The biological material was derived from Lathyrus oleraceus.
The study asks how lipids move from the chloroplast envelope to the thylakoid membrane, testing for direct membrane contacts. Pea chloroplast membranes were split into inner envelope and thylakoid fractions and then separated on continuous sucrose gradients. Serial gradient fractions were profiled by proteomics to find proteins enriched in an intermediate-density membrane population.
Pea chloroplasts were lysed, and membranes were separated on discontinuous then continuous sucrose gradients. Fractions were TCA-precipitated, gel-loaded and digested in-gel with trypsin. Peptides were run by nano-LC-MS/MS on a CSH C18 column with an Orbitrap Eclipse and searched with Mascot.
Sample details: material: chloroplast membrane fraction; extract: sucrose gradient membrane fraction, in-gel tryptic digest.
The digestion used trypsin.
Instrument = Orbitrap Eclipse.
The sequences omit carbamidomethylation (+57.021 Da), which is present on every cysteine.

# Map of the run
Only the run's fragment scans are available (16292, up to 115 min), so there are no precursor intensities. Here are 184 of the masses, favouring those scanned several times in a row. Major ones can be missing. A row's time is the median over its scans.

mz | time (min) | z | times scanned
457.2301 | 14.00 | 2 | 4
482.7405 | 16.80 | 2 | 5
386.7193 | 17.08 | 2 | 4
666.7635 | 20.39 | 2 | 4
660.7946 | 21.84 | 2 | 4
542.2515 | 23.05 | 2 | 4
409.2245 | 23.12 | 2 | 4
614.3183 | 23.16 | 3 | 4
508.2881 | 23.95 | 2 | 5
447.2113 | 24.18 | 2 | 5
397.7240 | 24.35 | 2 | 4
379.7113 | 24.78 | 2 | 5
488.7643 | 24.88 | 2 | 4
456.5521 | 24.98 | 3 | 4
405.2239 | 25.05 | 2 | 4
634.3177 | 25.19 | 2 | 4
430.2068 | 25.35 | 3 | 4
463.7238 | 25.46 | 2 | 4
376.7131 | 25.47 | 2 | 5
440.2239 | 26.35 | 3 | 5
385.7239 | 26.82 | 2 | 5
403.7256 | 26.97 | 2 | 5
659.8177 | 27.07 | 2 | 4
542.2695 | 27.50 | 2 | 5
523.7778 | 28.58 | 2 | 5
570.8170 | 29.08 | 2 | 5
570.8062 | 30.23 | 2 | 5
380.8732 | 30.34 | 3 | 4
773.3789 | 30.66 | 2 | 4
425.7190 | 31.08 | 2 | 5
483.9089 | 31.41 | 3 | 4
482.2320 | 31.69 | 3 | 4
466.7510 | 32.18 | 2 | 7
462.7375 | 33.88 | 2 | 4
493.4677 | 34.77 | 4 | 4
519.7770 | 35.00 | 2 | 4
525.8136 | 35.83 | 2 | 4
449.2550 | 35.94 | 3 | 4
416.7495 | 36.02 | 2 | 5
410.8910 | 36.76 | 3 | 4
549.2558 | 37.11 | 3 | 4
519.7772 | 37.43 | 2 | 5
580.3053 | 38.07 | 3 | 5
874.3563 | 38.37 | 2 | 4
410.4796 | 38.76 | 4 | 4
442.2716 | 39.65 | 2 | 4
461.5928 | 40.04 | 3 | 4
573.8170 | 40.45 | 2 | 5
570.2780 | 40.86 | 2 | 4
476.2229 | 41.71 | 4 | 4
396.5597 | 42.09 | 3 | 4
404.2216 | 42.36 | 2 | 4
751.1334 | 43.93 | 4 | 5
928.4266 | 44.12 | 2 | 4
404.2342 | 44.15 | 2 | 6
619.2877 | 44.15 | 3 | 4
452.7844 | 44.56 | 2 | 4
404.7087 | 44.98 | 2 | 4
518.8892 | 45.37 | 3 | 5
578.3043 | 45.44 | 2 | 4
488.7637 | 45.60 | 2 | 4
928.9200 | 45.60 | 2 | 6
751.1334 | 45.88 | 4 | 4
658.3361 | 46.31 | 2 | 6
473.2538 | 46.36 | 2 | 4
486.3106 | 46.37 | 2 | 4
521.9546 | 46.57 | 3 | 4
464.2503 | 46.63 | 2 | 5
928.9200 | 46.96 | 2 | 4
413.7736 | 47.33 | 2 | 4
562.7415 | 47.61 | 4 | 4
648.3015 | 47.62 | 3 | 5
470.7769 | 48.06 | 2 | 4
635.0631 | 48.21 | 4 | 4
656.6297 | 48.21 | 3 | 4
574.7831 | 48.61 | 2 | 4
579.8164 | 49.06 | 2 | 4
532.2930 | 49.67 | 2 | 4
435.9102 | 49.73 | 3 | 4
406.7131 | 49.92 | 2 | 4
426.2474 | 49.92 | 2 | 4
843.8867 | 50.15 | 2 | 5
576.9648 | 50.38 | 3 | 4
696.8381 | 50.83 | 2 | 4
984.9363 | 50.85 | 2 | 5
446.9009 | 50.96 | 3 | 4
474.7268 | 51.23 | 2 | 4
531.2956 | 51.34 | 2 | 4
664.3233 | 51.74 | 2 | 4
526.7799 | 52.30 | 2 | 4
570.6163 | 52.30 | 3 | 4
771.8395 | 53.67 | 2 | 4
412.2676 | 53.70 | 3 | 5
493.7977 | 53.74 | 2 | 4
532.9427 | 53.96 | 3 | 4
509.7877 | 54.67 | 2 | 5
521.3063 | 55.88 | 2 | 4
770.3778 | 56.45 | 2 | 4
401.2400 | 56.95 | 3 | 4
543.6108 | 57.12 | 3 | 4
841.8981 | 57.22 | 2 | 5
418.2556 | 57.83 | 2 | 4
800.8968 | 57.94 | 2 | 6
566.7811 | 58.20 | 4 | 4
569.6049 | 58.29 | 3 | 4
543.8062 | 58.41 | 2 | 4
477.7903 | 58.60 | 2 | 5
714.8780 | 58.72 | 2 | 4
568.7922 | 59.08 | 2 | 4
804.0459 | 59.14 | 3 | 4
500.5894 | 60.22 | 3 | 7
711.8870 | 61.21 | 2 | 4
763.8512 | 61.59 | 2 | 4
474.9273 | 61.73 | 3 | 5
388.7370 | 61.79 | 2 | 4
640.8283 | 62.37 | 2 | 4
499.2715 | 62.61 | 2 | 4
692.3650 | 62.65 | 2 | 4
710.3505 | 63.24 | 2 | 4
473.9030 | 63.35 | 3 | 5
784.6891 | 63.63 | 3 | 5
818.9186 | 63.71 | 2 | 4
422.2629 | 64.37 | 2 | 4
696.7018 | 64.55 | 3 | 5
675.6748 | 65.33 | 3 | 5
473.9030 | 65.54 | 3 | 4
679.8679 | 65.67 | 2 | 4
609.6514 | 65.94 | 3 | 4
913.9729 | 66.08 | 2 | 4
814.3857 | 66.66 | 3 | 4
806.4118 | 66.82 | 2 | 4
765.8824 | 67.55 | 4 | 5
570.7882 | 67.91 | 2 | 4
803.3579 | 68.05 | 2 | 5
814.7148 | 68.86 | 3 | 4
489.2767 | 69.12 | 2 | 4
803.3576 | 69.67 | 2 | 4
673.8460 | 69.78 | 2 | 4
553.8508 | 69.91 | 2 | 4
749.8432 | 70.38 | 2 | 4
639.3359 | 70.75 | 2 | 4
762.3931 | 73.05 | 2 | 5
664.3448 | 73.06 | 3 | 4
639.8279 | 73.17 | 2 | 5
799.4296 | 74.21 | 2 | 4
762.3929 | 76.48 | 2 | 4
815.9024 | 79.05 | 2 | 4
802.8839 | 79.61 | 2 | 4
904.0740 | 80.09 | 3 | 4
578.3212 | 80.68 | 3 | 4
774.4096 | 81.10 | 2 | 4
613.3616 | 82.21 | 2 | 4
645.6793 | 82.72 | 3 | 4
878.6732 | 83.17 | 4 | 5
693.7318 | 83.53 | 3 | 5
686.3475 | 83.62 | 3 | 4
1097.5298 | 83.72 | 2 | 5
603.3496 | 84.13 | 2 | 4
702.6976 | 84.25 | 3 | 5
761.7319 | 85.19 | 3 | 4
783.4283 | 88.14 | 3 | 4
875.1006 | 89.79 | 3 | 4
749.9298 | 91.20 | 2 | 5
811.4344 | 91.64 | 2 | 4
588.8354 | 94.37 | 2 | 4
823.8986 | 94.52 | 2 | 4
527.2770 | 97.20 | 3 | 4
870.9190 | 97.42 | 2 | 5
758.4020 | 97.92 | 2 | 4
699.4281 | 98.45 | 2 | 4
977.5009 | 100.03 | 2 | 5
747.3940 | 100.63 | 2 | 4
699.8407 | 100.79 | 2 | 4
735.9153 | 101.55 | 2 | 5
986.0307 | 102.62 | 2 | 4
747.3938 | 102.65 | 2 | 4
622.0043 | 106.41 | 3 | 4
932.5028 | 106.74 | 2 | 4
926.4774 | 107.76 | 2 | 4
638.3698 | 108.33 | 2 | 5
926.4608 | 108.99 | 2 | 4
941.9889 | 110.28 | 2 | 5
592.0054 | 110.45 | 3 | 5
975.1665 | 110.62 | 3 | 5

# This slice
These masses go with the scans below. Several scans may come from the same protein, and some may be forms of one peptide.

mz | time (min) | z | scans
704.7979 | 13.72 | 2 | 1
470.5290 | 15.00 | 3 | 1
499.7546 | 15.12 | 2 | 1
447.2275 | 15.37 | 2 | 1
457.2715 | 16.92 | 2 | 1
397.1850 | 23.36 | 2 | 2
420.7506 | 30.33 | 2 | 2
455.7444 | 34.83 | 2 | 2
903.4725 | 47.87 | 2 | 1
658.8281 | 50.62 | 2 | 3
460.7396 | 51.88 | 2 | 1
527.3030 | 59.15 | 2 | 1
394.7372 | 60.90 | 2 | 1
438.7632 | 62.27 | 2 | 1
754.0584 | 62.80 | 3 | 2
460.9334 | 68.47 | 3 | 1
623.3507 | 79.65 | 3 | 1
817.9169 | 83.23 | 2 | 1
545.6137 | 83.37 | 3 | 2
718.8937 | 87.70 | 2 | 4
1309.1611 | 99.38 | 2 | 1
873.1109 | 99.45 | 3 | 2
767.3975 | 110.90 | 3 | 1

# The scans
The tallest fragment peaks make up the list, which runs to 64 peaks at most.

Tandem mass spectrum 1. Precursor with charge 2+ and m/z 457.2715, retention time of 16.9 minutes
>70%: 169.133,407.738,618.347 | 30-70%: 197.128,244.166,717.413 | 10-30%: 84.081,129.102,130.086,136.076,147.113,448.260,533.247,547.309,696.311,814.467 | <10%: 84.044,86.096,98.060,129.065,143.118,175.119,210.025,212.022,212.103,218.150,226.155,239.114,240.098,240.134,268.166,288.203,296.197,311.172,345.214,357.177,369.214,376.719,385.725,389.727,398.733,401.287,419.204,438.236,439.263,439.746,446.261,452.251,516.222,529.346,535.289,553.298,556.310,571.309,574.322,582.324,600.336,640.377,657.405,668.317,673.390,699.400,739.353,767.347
Suggested sequence: VPVATTTPK (prob. 99%)
Identified fragments: 147.113 -> y1+; 244.166 -> y2+; 345.214 -> y3+; 446.261 -> y4+; 547.309 -> y5+; 618.347 -> y6+; 717.413 -> y7+; 814.467 -> y8+; 407.738 -> y8++; 197.128 -> b2+; 296.197 -> b3+; 129.102 -> y1-H2O+; 130.086 -> y1-NH3+; 226.155 -> y2-H2O+; 600.336 -> y6-H2O+; 699.400 -> y7-H2O+; 398.733 -> y8-H2O++; 169.133 -> a2+; 268.166 -> internal-PVA; 369.214 -> internal-PVAT; 571.309 -> internal-PVATTT; 84.081 -> immonium K-NH3

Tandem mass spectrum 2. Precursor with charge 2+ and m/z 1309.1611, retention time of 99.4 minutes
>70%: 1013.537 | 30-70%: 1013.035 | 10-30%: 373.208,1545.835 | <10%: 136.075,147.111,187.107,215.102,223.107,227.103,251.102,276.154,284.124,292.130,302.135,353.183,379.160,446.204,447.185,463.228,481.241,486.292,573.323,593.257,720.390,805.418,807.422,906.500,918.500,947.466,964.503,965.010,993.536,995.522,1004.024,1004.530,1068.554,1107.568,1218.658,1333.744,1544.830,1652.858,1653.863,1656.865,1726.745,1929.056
Suggested sequence: DVSYQPPGTQPNLLNSVSFSLPEK (prob. 99%)
Identified fragments: 147.111 -> y1+; 276.154 -> y2+; 373.208 -> y3+; 486.292 -> y4+; 573.323 -> y5+; 720.390 -> y6+; 807.422 -> y7+; 906.500 -> y8+; 993.536 -> y9+; 1107.568 -> y10+; 1333.744 -> y12+; 1544.830 -> y14+; 964.503 -> y18++; 1013.035 -> y19++; 215.102 -> b2+; 302.135 -> b3+; 593.257 -> b5+; 1004.024 -> y19-H2O++; 1004.530 -> y19-NH3++; 1068.554 -> y20-NH3++; 284.124 -> b3-H2O+; 447.185 -> b4-H2O+; 187.107 -> a2+; 223.107 -> internal-SY-CO; 227.103 -> internal-PE; 251.102 -> internal-SY; 292.130 -> internal-YQ; 353.183 -> internal-PPGT; 379.160 -> internal-SYQ; 481.241 -> internal-PPGTQ; 136.075 -> immonium Y; 965.010 -> y18++ 13C; 1545.835 -> y14+ 13C

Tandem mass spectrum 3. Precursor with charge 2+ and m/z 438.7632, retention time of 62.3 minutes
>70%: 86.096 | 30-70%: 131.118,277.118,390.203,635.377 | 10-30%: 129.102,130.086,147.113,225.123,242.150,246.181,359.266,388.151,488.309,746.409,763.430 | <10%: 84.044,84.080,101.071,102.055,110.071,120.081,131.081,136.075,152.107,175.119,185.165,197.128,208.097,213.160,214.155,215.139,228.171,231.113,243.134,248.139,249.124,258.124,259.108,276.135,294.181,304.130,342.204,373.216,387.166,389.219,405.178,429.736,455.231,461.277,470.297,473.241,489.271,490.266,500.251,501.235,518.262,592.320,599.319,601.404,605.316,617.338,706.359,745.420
Suggested sequence: LQFELVK (prob. 99%)
Identified fragments: 147.113 -> y1+; 246.181 -> y2+; 359.266 -> y3+; 488.309 -> y4+; 635.377 -> y5+; 763.430 -> y6+; 242.150 -> b2+; 389.219 -> b3+; 518.262 -> b4+; 129.102 -> y1-H2O+; 130.086 -> y1-NH3+; 228.171 -> y2-H2O+; 470.297 -> y4-H2O+; 745.420 -> y6-H2O+; 746.409 -> y6-NH3+; 373.216 -> y6-H2O++; 225.123 -> b2-NH3+; 500.251 -> b4-H2O+; 501.235 -> b4-NH3+; 214.155 -> a2+; 490.266 -> a4+; 185.165 -> internal-LV-CO; 213.160 -> internal-LV; 215.139 -> internal-EL-CO; 243.134 -> internal-EL; 248.139 -> internal-QF-CO; 249.124 -> internal-FE-CO; 259.108 -> internal-FE-H2O; 276.135 -> internal-QF; 277.118 -> internal-FE; 342.204 -> internal-ELV; 387.166 -> internal-QFE-H2O; 390.203 -> internal-FEL; 405.178 -> internal-QFE; 489.271 -> internal-FELV; 84.044 -> immonium E-H2O; 84.080 -> immonium K-NH3; 86.096 -> immonium L/I; 101.071 -> immonium Q; 102.055 -> immonium E; 120.081 -> immonium F

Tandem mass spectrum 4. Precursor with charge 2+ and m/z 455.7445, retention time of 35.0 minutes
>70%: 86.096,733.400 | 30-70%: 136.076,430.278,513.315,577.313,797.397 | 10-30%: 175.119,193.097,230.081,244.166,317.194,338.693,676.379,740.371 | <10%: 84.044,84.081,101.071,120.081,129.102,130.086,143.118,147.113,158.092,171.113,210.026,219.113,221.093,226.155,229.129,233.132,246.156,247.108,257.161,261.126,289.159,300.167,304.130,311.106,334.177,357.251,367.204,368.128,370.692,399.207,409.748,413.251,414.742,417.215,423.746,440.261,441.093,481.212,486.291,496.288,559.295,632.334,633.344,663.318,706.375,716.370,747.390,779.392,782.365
Suggested sequence: IGYM[Oxidation]LAAR (prob. 99%)
Identified fragments: 175.119 -> y1+; 246.156 -> y2+; 317.194 -> y3+; 430.278 -> y4+; 577.313 -> y5+; 289.159 -> y5++; 740.371 -> y6+; 370.692 -> y6++; 797.397 -> y7+; 399.207 -> y7++; 171.113 -> b2+; 334.177 -> b3+; 481.212 -> b4+; 158.092 -> y1-NH3+; 229.129 -> y2-NH3+; 300.167 -> y3-NH3+; 413.251 -> y4-NH3+; 513.315 -> y5-CH4SO+; 257.161 -> y5-CH4SO++; 676.379 -> y6-CH4SO+; 338.693 -> y6-CH4SO++; 733.400 -> y7-CH4SO+; 367.204 -> y7-CH4SO++; 417.215 -> b4-CH4SO+; 143.118 -> a2+; 423.746 -> precursor-CH4SO++; 193.097 -> internal-GY-CO; 221.093 -> internal-GY; 233.132 -> internal-M[Oxidation]L-CO; 261.126 -> internal-M[Oxidation]L; 311.106 -> internal-YM[Oxidation]; 368.128 -> internal-GYM[Oxidation]; 86.096 -> immonium L/I; 136.076 -> immonium Y

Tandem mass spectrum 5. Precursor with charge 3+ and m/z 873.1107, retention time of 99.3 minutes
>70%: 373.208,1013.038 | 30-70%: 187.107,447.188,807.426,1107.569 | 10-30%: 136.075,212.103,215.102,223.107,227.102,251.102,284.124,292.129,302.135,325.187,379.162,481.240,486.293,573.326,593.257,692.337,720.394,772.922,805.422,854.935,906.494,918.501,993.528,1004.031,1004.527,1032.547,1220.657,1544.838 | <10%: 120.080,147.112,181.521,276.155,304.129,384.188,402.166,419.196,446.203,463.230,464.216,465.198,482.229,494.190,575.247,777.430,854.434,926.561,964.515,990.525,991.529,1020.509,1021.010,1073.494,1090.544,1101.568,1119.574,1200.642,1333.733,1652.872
Same neutral mass as scan 2, at another charge and at about the same time. The peaks in common include that scan's y7+, y8+, y9+, y10+, y12+, y14+, y18++ and y19++.
Suggested sequence: DVSYQPPGTQPNLLNSVSFSLPEK (prob. 99%)
Identified fragments: 147.112 -> y1+; 276.155 -> y2+; 373.208 -> y3+; 187.107 -> y3++; 486.293 -> y4+; 573.326 -> y5+; 720.394 -> y6+; 807.426 -> y7+; 906.494 -> y8+; 993.528 -> y9+; 1107.569 -> y10+; 1220.657 -> y11+; 1333.733 -> y12+; 1544.838 -> y14+; 772.922 -> y14++; 964.515 -> y18++; 1013.038 -> y19++; 215.102 -> b2+; 302.135 -> b3+; 465.198 -> b4+; 593.257 -> b5+; 1073.494 -> b10+; 1090.544 -> y10-NH3+; 1004.031 -> y19-H2O++; 1004.527 -> y19-NH3++; 284.124 -> b3-H2O+; 447.188 -> b4-H2O+; 575.247 -> b5-H2O+; 212.103 -> internal-PN; 223.107 -> internal-SY-CO; 227.102 -> internal-PE; 251.102 -> internal-SY; 292.129 -> internal-YQ; 325.187 -> internal-PNL; 379.162 -> internal-SYQ; 384.188 -> internal-PGTQ; 481.240 -> internal-PPGTQ; 120.080 -> immonium F; 136.075 -> immonium Y

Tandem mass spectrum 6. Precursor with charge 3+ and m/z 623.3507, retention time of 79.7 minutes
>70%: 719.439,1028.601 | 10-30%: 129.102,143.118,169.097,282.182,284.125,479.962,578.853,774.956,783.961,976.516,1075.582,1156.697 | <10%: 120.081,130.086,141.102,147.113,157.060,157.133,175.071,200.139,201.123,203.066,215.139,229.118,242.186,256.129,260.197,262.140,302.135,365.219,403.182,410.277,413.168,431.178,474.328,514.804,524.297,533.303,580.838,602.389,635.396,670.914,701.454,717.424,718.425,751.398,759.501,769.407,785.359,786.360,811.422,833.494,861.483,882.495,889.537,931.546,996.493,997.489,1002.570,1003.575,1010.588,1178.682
Suggested sequence: DSVEPAIKPGDATLTLIK (prob. 99%)
Identified fragments: 147.113 -> y1+; 260.197 -> y2+; 474.328 -> y4+; 759.501 -> y7+; 931.546 -> y9+; 1028.601 -> y10+; 514.804 -> y10++; 1156.697 -> y11+; 578.853 -> y11++; 635.396 -> y12++; 670.914 -> y13++; 719.439 -> y14++; 783.961 -> y15++; 833.494 -> y16++; 203.066 -> b2+; 302.135 -> b3+; 431.178 -> b4+; 129.102 -> y1-H2O+; 130.086 -> y1-NH3+; 242.186 -> y2-H2O+; 1010.588 -> y10-H2O+; 774.956 -> y15-H2O++; 284.125 -> b3-H2O+; 413.168 -> b4-H2O+; 976.516 -> b10-H2O+; 175.071 -> a2+; 403.182 -> a4+; 141.102 -> internal-PA-CO; 169.097 -> internal-PA; 201.123 -> internal-VE-CO; 215.139 -> internal-TL; 229.118 -> internal-VE; 282.182 -> internal-PAI; 410.277 -> internal-PAIK

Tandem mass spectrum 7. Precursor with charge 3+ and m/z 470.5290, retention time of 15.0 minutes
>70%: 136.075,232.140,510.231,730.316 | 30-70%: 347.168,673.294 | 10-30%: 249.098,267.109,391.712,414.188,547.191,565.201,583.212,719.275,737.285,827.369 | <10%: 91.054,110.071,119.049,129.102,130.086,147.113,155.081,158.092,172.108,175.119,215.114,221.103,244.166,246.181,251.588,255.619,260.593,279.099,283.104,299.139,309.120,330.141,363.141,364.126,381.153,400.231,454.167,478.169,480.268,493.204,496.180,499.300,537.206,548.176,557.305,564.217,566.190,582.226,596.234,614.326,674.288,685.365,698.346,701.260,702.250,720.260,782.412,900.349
Suggested sequence: EHNN[Deamidated]SPGYYDGR (prob. 90%); else EHN[Deamidated]NSPGYYDGR (prob. 10%)
The site of the modification is ambiguous.
Identified fragments under the best match: 175.119 -> y1+; 232.140 -> y2+; 347.168 -> y3+; 510.231 -> y4+; 255.619 -> y4++; 673.294 -> y5+; 730.316 -> y6+; 827.369 -> y7+; 414.188 -> y7++; 267.109 -> b2+; 381.153 -> b3+; 496.180 -> b4+; 583.212 -> b5+; 737.285 -> b7+; 900.349 -> b8+; 158.092 -> y1-NH3+; 215.114 -> y2-NH3+; 330.141 -> y3-NH3+; 493.204 -> y4-NH3+; 249.098 -> b2-H2O+; 363.141 -> b3-H2O+; 364.126 -> b3-NH3+; 478.169 -> b4-H2O+; 565.201 -> b5-H2O+; 566.190 -> b5-NH3+; 283.104 -> b5-H2O++; 719.275 -> b7-H2O+; 720.260 -> b7-NH3+; 155.081 -> internal-PG; 279.099 -> internal-YD; 454.167 -> internal-HNN[Deamidated]S; 596.234 -> internal-PGYYD; 110.071 -> immonium H; 136.075 -> immonium Y

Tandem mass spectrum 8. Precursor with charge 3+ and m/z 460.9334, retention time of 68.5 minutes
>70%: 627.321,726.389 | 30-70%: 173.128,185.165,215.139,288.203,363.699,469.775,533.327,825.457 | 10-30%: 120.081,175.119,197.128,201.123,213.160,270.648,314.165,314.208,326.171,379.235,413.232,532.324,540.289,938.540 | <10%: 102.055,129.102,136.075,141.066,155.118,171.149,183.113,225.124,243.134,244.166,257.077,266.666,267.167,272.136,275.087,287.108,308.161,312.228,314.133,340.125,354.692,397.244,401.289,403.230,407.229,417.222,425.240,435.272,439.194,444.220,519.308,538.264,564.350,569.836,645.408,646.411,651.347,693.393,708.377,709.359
Suggested sequence: ELTVLVVSHDLR (prob. 99%)
Identified fragments: 175.119 -> y1+; 288.203 -> y2+; 403.230 -> y3+; 540.289 -> y4+; 270.648 -> y4++; 627.321 -> y5+; 314.165 -> y5++; 726.389 -> y6+; 363.699 -> y6++; 825.457 -> y7+; 413.232 -> y7++; 938.540 -> y8+; 469.775 -> y8++; 519.308 -> y9++; 569.836 -> y10++; 243.134 -> b2+; 708.377 -> y6-H2O+; 709.359 -> y6-NH3+; 354.692 -> y6-H2O++; 225.124 -> b2-H2O+; 326.171 -> b3-H2O+; 425.240 -> b4-H2O+; 102.055 -> a1+; 215.139 -> a2+; 173.128 -> internal-TV-CO; 183.113 -> internal-TV-H2O; 185.165 -> internal-VL-CO; 201.123 -> internal-TV; 213.160 -> internal-VL; 312.228 -> internal-VLV; 314.208 -> internal-LTV; 340.125 -> internal-SHD; 439.194 -> internal-VSHD

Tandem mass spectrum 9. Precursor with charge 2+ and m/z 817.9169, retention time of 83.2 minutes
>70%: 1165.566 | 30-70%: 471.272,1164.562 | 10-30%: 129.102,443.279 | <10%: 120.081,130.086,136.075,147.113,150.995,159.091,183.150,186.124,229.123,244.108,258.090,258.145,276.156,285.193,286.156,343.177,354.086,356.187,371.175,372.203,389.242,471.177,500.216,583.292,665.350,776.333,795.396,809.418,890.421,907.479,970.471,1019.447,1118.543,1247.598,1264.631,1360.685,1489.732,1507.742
Suggested sequence: KGWVPCLEFELEK (prob. 99%)
Identified fragments: 147.113 -> y1+; 276.156 -> y2+; 389.242 -> y3+; 665.350 -> y5+; 907.479 -> y7+; 1164.562 -> y9+; 186.124 -> b2+; 372.203 -> b3+; 471.272 -> b4+; 129.102 -> y1-H2O+; 130.086 -> y1-NH3+; 258.145 -> y2-H2O+; 443.279 -> a4+; 343.177 -> internal-GWV; 371.175 -> internal-PCL; 500.216 -> internal-PCLE; 776.333 -> internal-PCLEFE; 120.081 -> immonium F; 159.091 -> immonium W

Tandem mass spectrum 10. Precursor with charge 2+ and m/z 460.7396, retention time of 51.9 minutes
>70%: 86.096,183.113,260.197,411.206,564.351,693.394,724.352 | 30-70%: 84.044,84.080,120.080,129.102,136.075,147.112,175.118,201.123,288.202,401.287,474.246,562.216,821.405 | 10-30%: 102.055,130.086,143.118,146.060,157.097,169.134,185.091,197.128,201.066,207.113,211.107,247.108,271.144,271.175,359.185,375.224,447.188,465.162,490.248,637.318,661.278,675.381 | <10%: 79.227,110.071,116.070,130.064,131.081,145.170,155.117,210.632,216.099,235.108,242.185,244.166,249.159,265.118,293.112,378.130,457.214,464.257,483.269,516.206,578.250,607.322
Suggested sequence: VPSFDDLK (prob. 99%)
Identified fragments: 147.112 -> y1+; 260.197 -> y2+; 375.224 -> y3+; 490.248 -> y4+; 637.318 -> y5+; 724.352 -> y6+; 821.405 -> y7+; 411.206 -> y7++; 197.128 -> b2+; 661.278 -> b6+; 129.102 -> y1-H2O+; 130.086 -> y1-NH3+; 242.185 -> y2-H2O+; 169.134 -> a2+; 378.130 -> internal-FDD; 447.188 -> internal-PSFD; 465.162 -> internal-SFDD; 562.216 -> internal-PSFDD; 84.080 -> immonium K-NH3; 86.096 -> immonium L/I; 120.080 -> immonium F

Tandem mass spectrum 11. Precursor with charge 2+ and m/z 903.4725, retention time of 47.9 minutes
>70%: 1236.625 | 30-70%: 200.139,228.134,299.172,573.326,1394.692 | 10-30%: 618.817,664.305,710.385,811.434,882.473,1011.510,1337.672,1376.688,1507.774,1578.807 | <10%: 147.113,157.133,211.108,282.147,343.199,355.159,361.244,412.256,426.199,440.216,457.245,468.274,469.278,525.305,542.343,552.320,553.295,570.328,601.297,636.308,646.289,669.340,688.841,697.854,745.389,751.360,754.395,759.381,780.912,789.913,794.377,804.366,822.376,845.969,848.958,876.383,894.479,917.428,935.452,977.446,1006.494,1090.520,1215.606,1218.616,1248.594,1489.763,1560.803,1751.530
Suggested sequence: NIAIGTPQEATHPDTLK (prob. 99%)
Identified fragments: 147.113 -> y1+; 361.244 -> y3+; 573.326 -> y5+; 710.385 -> y6+; 811.434 -> y7+; 882.473 -> y8+; 1011.510 -> y9+; 1236.625 -> y11+; 618.817 -> y11++; 1337.672 -> y12+; 669.340 -> y12++; 1394.692 -> y13+; 697.854 -> y13++; 1507.774 -> y14+; 754.395 -> y14++; 1578.807 -> y15+; 789.913 -> y15++; 228.134 -> b2+; 299.172 -> b3+; 412.256 -> b4+; 469.278 -> b5+; 570.328 -> b6+; 1218.616 -> y11-H2O+; 1376.688 -> y13-H2O+; 688.841 -> y13-H2O++; 1489.763 -> y14-H2O+; 745.389 -> y14-H2O++; 1560.803 -> y15-H2O+; 780.912 -> y15-H2O++; 211.108 -> b2-NH3+; 282.147 -> b3-NH3+; 552.320 -> b6-H2O+; 553.295 -> b6-NH3+; 1215.606 -> b12-H2O+; 200.139 -> a2+; 894.479 -> precursor-H2O++; 343.199 -> internal-AIGT; 355.159 -> internal-PQE; 426.199 -> internal-PQEA; 664.305 -> internal-PQEATH

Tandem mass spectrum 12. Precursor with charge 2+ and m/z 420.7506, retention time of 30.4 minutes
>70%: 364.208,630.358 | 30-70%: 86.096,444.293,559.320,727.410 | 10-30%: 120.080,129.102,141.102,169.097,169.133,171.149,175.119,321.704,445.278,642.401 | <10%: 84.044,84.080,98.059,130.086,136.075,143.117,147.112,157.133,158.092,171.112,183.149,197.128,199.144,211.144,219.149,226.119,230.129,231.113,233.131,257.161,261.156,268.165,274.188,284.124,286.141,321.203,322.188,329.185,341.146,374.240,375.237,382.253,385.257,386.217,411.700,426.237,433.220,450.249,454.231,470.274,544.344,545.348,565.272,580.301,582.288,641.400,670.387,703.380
Suggested sequence: IPADGIVR (prob. 99%)
Identified fragments: 175.119 -> y1+; 274.188 -> y2+; 444.293 -> y4+; 559.320 -> y5+; 630.358 -> y6+; 727.410 -> y7+; 364.208 -> y7++; 211.144 -> b2+; 454.231 -> b5+; 158.092 -> y1-NH3+; 257.161 -> y2-NH3+; 183.149 -> a2+; 426.237 -> a5+; 141.102 -> internal-PA-CO; 143.117 -> internal-GI-CO; 169.097 -> internal-PA; 171.112 -> internal-GI; 284.124 -> internal-PAD; 286.141 -> internal-DGI; 341.146 -> internal-PADG; 86.096 -> immonium L/I
Probably co-isolated: VVPVALNK, 2+, precursor 420.27. Ions: 147.112 -> y1+; 199.144 -> b2+; 261.156 -> y2+; 374.240 -> y3+; 445.278 -> y4+; 544.344 -> y5+; 641.400 -> y6+

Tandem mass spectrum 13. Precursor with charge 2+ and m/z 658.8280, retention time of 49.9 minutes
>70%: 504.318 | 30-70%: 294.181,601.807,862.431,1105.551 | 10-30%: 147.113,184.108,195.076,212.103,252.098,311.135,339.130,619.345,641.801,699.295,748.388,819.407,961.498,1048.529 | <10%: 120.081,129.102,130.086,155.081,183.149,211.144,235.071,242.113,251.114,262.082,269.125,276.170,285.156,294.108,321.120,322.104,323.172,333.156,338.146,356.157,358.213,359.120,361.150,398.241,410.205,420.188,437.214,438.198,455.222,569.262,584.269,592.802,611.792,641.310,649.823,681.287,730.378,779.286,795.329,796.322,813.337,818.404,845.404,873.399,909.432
Suggested sequence: unidentified

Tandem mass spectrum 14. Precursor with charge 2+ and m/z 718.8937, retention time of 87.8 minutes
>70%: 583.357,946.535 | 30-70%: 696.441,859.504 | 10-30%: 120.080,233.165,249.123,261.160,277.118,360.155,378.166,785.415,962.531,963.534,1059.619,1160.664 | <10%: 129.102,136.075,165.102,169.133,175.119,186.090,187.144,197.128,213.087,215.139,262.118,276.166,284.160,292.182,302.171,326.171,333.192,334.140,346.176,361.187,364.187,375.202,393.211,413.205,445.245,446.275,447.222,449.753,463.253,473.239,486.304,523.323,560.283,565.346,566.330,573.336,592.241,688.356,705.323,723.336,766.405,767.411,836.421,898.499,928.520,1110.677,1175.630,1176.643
Suggested sequence: FETLSYLPPLTR (prob. 99%)
Identified fragments: 175.119 -> y1+; 276.166 -> y2+; 486.304 -> y4+; 583.357 -> y5+; 696.441 -> y6+; 859.504 -> y7+; 946.535 -> y8+; 1059.619 -> y9+; 1160.664 -> y10+; 277.118 -> b2+; 378.166 -> b3+; 565.346 -> y5-H2O+; 566.330 -> y5-NH3+; 928.520 -> y8-H2O+; 360.155 -> b3-H2O+; 473.239 -> b4-H2O+; 723.336 -> b6-H2O+; 836.421 -> b7-H2O+; 249.123 -> a2+; 187.144 -> internal-TL-CO; 197.128 -> internal-TL-H2O; 215.139 -> internal-TL; 284.160 -> internal-TLS-H2O; 302.171 -> internal-TLS; 346.176 -> internal-LSY-H2O; 364.187 -> internal-LSY; 120.080 -> immonium F; 136.075 -> immonium Y

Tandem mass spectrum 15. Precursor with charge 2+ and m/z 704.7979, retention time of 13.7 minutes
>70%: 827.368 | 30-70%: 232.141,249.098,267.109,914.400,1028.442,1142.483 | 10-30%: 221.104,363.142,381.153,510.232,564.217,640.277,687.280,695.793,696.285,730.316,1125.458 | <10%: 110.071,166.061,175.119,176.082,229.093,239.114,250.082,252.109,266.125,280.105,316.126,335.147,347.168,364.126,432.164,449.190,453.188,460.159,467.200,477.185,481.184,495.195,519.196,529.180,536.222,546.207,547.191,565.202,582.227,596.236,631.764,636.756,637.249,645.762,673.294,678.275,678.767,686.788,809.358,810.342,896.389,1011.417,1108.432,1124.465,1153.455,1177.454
Compared with scan 7, the neutral mass is about 0.98 Da lighter. Recurring here: that scan's b3+, y1+, y2+, y3+, y4+, y5+, y6+ and y7+. Moved by the same mass: that scan's b4+ to 495.195, b5+ to 582.227.
Suggested sequence: EHNNSPGYYDGR (prob. 99%)
Identified fragments: 175.119 -> y1+; 232.141 -> y2+; 347.168 -> y3+; 510.232 -> y4+; 673.294 -> y5+; 730.316 -> y6+; 827.368 -> y7+; 914.400 -> y8+; 1028.442 -> y9+; 1142.483 -> y10+; 640.277 -> y11++; 267.109 -> b2+; 381.153 -> b3+; 495.195 -> b4+; 582.227 -> b5+; 1177.454 -> b10+; 809.358 -> y7-H2O+; 810.342 -> y7-NH3+; 896.389 -> y8-H2O+; 449.190 -> y8-NH3++; 1011.417 -> y9-NH3+; 1125.458 -> y10-NH3+; 631.764 -> y11-NH3++; 249.098 -> b2-H2O+; 363.142 -> b3-H2O+; 364.126 -> b3-NH3+; 477.185 -> b4-H2O+; 564.217 -> b5-H2O+; 565.202 -> b5-NH3+; 239.114 -> a2+; 467.200 -> a4+; 695.793 -> precursor-H2O++; 696.285 -> precursor-NH3++; 229.093 -> internal-NN; 252.109 -> internal-HN; 316.126 -> internal-NNS; 453.188 -> internal-HNNS; 596.236 -> internal-PGYYD; 110.071 -> immonium H

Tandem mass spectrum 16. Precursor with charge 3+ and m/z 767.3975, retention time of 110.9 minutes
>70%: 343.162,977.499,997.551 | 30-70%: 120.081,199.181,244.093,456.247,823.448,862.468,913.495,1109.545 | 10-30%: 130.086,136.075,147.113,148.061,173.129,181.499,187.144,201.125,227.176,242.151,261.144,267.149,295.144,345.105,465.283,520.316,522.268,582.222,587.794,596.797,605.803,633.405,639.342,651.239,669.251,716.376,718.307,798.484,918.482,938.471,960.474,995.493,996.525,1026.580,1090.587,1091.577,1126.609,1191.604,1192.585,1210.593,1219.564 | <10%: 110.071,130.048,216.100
Suggested sequence: unidentified
Some peaks fit a peptide that may have been co-isolated: IITHPNFNGNTLDNDIM[Oxidation]LIK, 3+, precursor 767.06. Ions: 147.113 -> y1+; 227.176 -> b2+; 465.283 -> b4+; 520.316 -> y4+; 633.405 -> y5+; 823.448 -> b7+; 862.468 -> y7+; 977.499 -> y8+; 1090.587 -> y9+

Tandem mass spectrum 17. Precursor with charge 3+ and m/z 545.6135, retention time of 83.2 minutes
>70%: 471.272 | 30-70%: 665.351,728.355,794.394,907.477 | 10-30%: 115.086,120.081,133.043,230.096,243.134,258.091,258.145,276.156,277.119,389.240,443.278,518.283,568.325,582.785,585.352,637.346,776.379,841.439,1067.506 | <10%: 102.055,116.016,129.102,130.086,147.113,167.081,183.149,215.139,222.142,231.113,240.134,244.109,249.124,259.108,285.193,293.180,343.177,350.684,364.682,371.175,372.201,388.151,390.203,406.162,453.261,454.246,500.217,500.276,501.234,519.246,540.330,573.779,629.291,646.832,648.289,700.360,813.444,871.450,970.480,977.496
Same neutral mass as scan 9, at another charge and at about the same time. The peaks in common include that scan's b3+, b4+, y1+, y2+, y3+, y5+ and y7+.
Suggested sequence: KGWVPCLEFELEK (prob. 99%)
Identified fragments: 147.113 -> y1+; 276.156 -> y2+; 389.240 -> y3+; 518.283 -> y4+; 665.351 -> y5+; 794.394 -> y6+; 907.477 -> y7+; 454.246 -> y7++; 1067.506 -> y8+; 582.785 -> y9++; 372.201 -> b3+; 471.272 -> b4+; 568.325 -> b5+; 728.355 -> b6+; 364.682 -> b6++; 841.439 -> b7+; 970.480 -> b8+; 129.102 -> y1-H2O+; 130.086 -> y1-NH3+; 258.145 -> y2-H2O+; 500.276 -> y4-H2O+; 776.379 -> y6-H2O+; 573.779 -> y9-H2O++; 453.261 -> b4-H2O+; 443.278 -> a4+; 540.330 -> a5+; 700.360 -> a6+; 813.444 -> a7+; 215.139 -> internal-LE-CO; 230.096 -> internal-PC-CO; 243.134 -> internal-LE; 244.109 -> internal-GW; 249.124 -> internal-EF-CO; 258.091 -> internal-PC; 259.108 -> internal-EF-H2O; 277.119 -> internal-EF; 343.177 -> internal-GWV; 371.175 -> internal-PCL; 388.151 -> internal-EFE-H2O; 390.203 -> internal-LEF; 406.162 -> internal-EFE; 500.217 -> internal-PCLE; 519.246 -> internal-LEFE; 102.055 -> immonium E; 120.081 -> immonium F; 133.043 -> immonium C(cam)

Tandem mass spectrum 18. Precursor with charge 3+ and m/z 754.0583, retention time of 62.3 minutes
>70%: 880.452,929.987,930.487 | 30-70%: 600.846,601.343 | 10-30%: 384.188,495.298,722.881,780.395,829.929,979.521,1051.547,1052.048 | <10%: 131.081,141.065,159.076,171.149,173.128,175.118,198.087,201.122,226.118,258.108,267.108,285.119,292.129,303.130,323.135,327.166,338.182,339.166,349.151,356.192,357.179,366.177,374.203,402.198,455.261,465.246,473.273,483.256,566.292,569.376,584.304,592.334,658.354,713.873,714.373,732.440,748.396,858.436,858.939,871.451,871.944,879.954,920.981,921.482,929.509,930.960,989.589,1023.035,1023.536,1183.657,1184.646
Suggested sequence: unassigned
Some peaks fit a peptide that may have been co-isolated: GTGSVVTVDQDPNTRYPVVVR, 3+, precursor 753.73. Ions: 159.076 -> b2+; 175.118 -> y1+; 303.130 -> b4+; 402.198 -> b5+; 569.376 -> y5+; 732.440 -> y6+; 989.589 -> y8+

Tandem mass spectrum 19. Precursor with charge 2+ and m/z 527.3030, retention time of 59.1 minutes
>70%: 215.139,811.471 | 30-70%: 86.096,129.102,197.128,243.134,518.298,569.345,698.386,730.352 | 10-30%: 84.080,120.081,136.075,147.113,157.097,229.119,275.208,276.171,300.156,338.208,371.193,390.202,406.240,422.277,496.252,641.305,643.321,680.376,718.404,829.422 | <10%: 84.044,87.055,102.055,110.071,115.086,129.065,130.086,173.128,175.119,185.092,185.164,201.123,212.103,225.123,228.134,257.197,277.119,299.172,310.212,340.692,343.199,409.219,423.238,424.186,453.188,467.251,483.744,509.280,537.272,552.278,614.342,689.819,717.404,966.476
Suggested sequence: EIIEFFKK (prob. 99%)
Identified fragments: 147.113 -> y1+; 275.208 -> y2+; 422.277 -> y3+; 569.345 -> y4+; 698.386 -> y5+; 811.471 -> y6+; 406.240 -> y6++; 243.134 -> b2+; 129.102 -> y1-H2O+; 130.086 -> y1-NH3+; 257.197 -> y2-H2O+; 680.376 -> y5-H2O+; 340.692 -> y5-H2O++; 225.123 -> b2-H2O+; 338.208 -> b3-H2O+; 467.251 -> b4-H2O+; 102.055 -> a1+; 215.139 -> a2+; 518.298 -> precursor-H2O++; 276.171 -> internal-FK; 277.119 -> internal-EF; 390.202 -> internal-IEF; 423.238 -> internal-FFK; 424.186 -> internal-EFF; 537.272 -> internal-IEFF; 552.278 -> internal-EFFK; 84.044 -> immonium E-H2O; 84.080 -> immonium K-NH3; 86.096 -> immonium L/I; 120.081 -> immonium F

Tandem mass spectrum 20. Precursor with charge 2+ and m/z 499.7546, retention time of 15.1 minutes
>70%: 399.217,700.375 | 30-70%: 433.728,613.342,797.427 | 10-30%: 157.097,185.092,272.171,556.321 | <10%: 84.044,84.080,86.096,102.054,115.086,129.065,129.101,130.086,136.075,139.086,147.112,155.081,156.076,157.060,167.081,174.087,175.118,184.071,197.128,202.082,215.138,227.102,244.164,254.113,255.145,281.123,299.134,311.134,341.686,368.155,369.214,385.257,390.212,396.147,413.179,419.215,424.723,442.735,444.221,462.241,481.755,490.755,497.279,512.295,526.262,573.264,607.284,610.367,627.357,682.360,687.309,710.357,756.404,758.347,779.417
Suggested sequence: GGSPSGGNIPR (prob. 99%)
Identified fragments: 175.118 -> y1+; 272.171 -> y2+; 385.257 -> y3+; 556.321 -> y5+; 613.342 -> y6+; 700.375 -> y7+; 797.427 -> y8+; 399.217 -> y8++; 442.735 -> y9++; 202.082 -> b3+; 299.134 -> b4+; 255.145 -> y2-NH3+; 682.360 -> y7-H2O+; 341.686 -> y7-H2O++; 779.417 -> y8-H2O+; 390.212 -> y8-H2O++; 433.728 -> y9-H2O++; 462.241 -> y10-H2O++; 184.071 -> b3-H2O+; 281.123 -> b4-H2O+; 368.155 -> b5-H2O+; 174.087 -> a3+; 490.755 -> precursor-H2O++; 157.097 -> internal-SP-CO; 167.081 -> internal-SP-H2O; 185.092 -> internal-SP; 413.179 -> internal-PSGGN; 526.262 -> internal-PSGGNI; 86.096 -> immonium L/I

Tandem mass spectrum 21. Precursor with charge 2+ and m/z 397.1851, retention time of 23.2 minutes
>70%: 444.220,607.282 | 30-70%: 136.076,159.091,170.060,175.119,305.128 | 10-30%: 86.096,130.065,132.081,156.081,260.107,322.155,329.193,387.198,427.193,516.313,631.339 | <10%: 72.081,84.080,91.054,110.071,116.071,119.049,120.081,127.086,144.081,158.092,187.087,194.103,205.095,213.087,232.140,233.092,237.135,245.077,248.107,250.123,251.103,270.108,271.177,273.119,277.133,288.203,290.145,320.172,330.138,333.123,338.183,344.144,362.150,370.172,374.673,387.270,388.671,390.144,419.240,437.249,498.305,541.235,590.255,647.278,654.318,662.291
Suggested sequence: unidentified

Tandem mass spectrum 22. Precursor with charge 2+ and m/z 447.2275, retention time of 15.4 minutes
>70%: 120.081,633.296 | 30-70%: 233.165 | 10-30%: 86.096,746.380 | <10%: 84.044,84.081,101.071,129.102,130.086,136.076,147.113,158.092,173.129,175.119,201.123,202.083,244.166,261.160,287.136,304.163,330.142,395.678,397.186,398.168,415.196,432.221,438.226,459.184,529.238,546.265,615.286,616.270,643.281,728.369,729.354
Suggested sequence: FLSNQER (prob. 99%)
Identified fragments: 175.119 -> y1+; 304.163 -> y2+; 432.221 -> y3+; 546.265 -> y4+; 633.296 -> y5+; 746.380 -> y6+; 261.160 -> b2+; 158.092 -> y1-NH3+; 287.136 -> y2-NH3+; 415.196 -> y3-NH3+; 529.238 -> y4-NH3+; 615.286 -> y5-H2O+; 616.270 -> y5-NH3+; 728.369 -> y6-H2O+; 729.354 -> y6-NH3+; 233.165 -> a2+; 438.226 -> precursor-H2O++; 173.129 -> internal-LS-CO; 201.123 -> internal-LS; 202.083 -> internal-SN; 330.142 -> internal-SNQ; 459.184 -> internal-SNQE; 84.044 -> immonium E-H2O; 86.096 -> immonium L/I; 101.071 -> immonium Q; 120.081 -> immonium F

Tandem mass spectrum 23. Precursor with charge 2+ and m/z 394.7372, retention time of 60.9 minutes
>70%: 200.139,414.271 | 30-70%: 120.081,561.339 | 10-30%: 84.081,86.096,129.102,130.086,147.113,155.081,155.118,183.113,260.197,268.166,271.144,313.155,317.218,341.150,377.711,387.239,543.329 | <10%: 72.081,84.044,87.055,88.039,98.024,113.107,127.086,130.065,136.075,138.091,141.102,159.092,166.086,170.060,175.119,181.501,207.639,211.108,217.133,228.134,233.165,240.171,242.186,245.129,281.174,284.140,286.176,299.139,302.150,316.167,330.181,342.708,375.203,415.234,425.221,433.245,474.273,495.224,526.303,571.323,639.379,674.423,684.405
Suggested sequence: NLFPGLK (prob. 99%)
Identified fragments: 147.113 -> y1+; 260.197 -> y2+; 317.218 -> y3+; 414.271 -> y4+; 207.639 -> y4++; 561.339 -> y5+; 281.174 -> y5++; 674.423 -> y6+; 228.134 -> b2+; 375.203 -> b3+; 129.102 -> y1-H2O+; 130.086 -> y1-NH3+; 242.186 -> y2-H2O+; 211.108 -> b2-NH3+; 87.055 -> a1+; 200.139 -> a2+; 127.086 -> internal-PG-CO; 155.081 -> internal-PG; 217.133 -> internal-FP-CO; 245.129 -> internal-FP; 268.166 -> internal-PGL; 302.150 -> internal-FPG; 415.234 -> internal-LFPG; 84.081 -> immonium K-NH3; 86.096 -> immonium L/I; 120.081 -> immonium F

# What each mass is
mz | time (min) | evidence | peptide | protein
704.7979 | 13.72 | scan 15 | EHNNSPGYYDGR | a variant or close relative of RBCS.3A
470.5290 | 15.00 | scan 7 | EHNN[Deamidated]SPGYYDGR (site uncertain) | a variant or close relative of RBCS.3A
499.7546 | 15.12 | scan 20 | GGSPSGGNIPR | ycf2
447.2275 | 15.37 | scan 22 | FLSNQER | ycf2
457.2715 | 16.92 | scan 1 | VPVATTTPK | K(+) efflux antiporter 3 (A0A9D4VLY1)
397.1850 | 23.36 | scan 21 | not assigned | -
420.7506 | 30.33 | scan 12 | IPADGIVR | Polyamine N-acetyltransferase 1 (A0A9D4VMG0)
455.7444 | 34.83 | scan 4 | IGYM[Oxidation]LAAR | S-adenosylmethionine carrier 1 (A0A9D4ZUQ4)
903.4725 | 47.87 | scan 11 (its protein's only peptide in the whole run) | NIAIGTPQEATHPDTLK | tip1-1 (rests on one peptide)
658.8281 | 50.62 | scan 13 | not assigned | -
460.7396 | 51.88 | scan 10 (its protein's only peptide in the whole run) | VPSFDDLK | Phosphoserine aminotransferase (A0A9D5ARF4) (rests on one peptide)
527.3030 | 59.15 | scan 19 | EIIEFFKK | Nuclear transport factor 2 domain-containing protein (A0A9D4Y338)
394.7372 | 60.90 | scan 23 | NLFPGLK | prolycopene isomerase (A0A9D4W8L5)
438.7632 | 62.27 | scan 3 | LQFELVK | ycf2
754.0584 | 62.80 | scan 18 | not assigned | -
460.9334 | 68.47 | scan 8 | ELTVLVVSHDLR | ABC transporter I member 11 (A0A9D4Y1D5)
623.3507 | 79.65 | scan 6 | DSVEPAIKPGDATLTLIK | Nuclear transport factor 2 domain-containing protein (A0A9D4Y338)
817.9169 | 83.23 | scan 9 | KGWVPCLEFELEK | RBCS.3A (or a close relative)
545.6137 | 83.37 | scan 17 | KGWVPCLEFELEK | RBCS.3A (or a close relative)
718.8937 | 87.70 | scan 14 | FETLSYLPPLTR | RBCS.3A (or a close relative)
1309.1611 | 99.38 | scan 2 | DVSYQPPGTQPNLLNSVSFSLPEK | ABC transporter I member 11 (A0A9D4Y1D5)
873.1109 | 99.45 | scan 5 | DVSYQPPGTQPNLLNSVSFSLPEK | ABC transporter I member 11 (A0A9D4Y1D5)
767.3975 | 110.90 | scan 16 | not assigned | -

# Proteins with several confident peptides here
- Scans 2, 5 and 8: 2 peptides of ABC transporter I member 11 (KIW84_035469, A0A9D4Y1D5). These scans cover residues 70-93 and 257-268 of its 293 residues.
- Scans 3, 20 and 22: 3 peptides of Protein Ycf2 (ycf2, A0A0F6NGE9). These scans cover residues 956-966, 1267-1273 and 1743-1749 of its 1822 residues.
- Scans 6 and 19: 2 peptides of Nuclear transport factor 2 domain-containing protein (KIW84_035797, A0A9D4Y338). These scans cover residues 119-126 and 188-205 of its 221 residues.
- Scans 7, 9, 14, 15 and 17: 3 peptides of Ribulose bisphosphate carboxylase small subunit, chloroplastic 3 (RBCS.3A, P07689) or of its close relatives.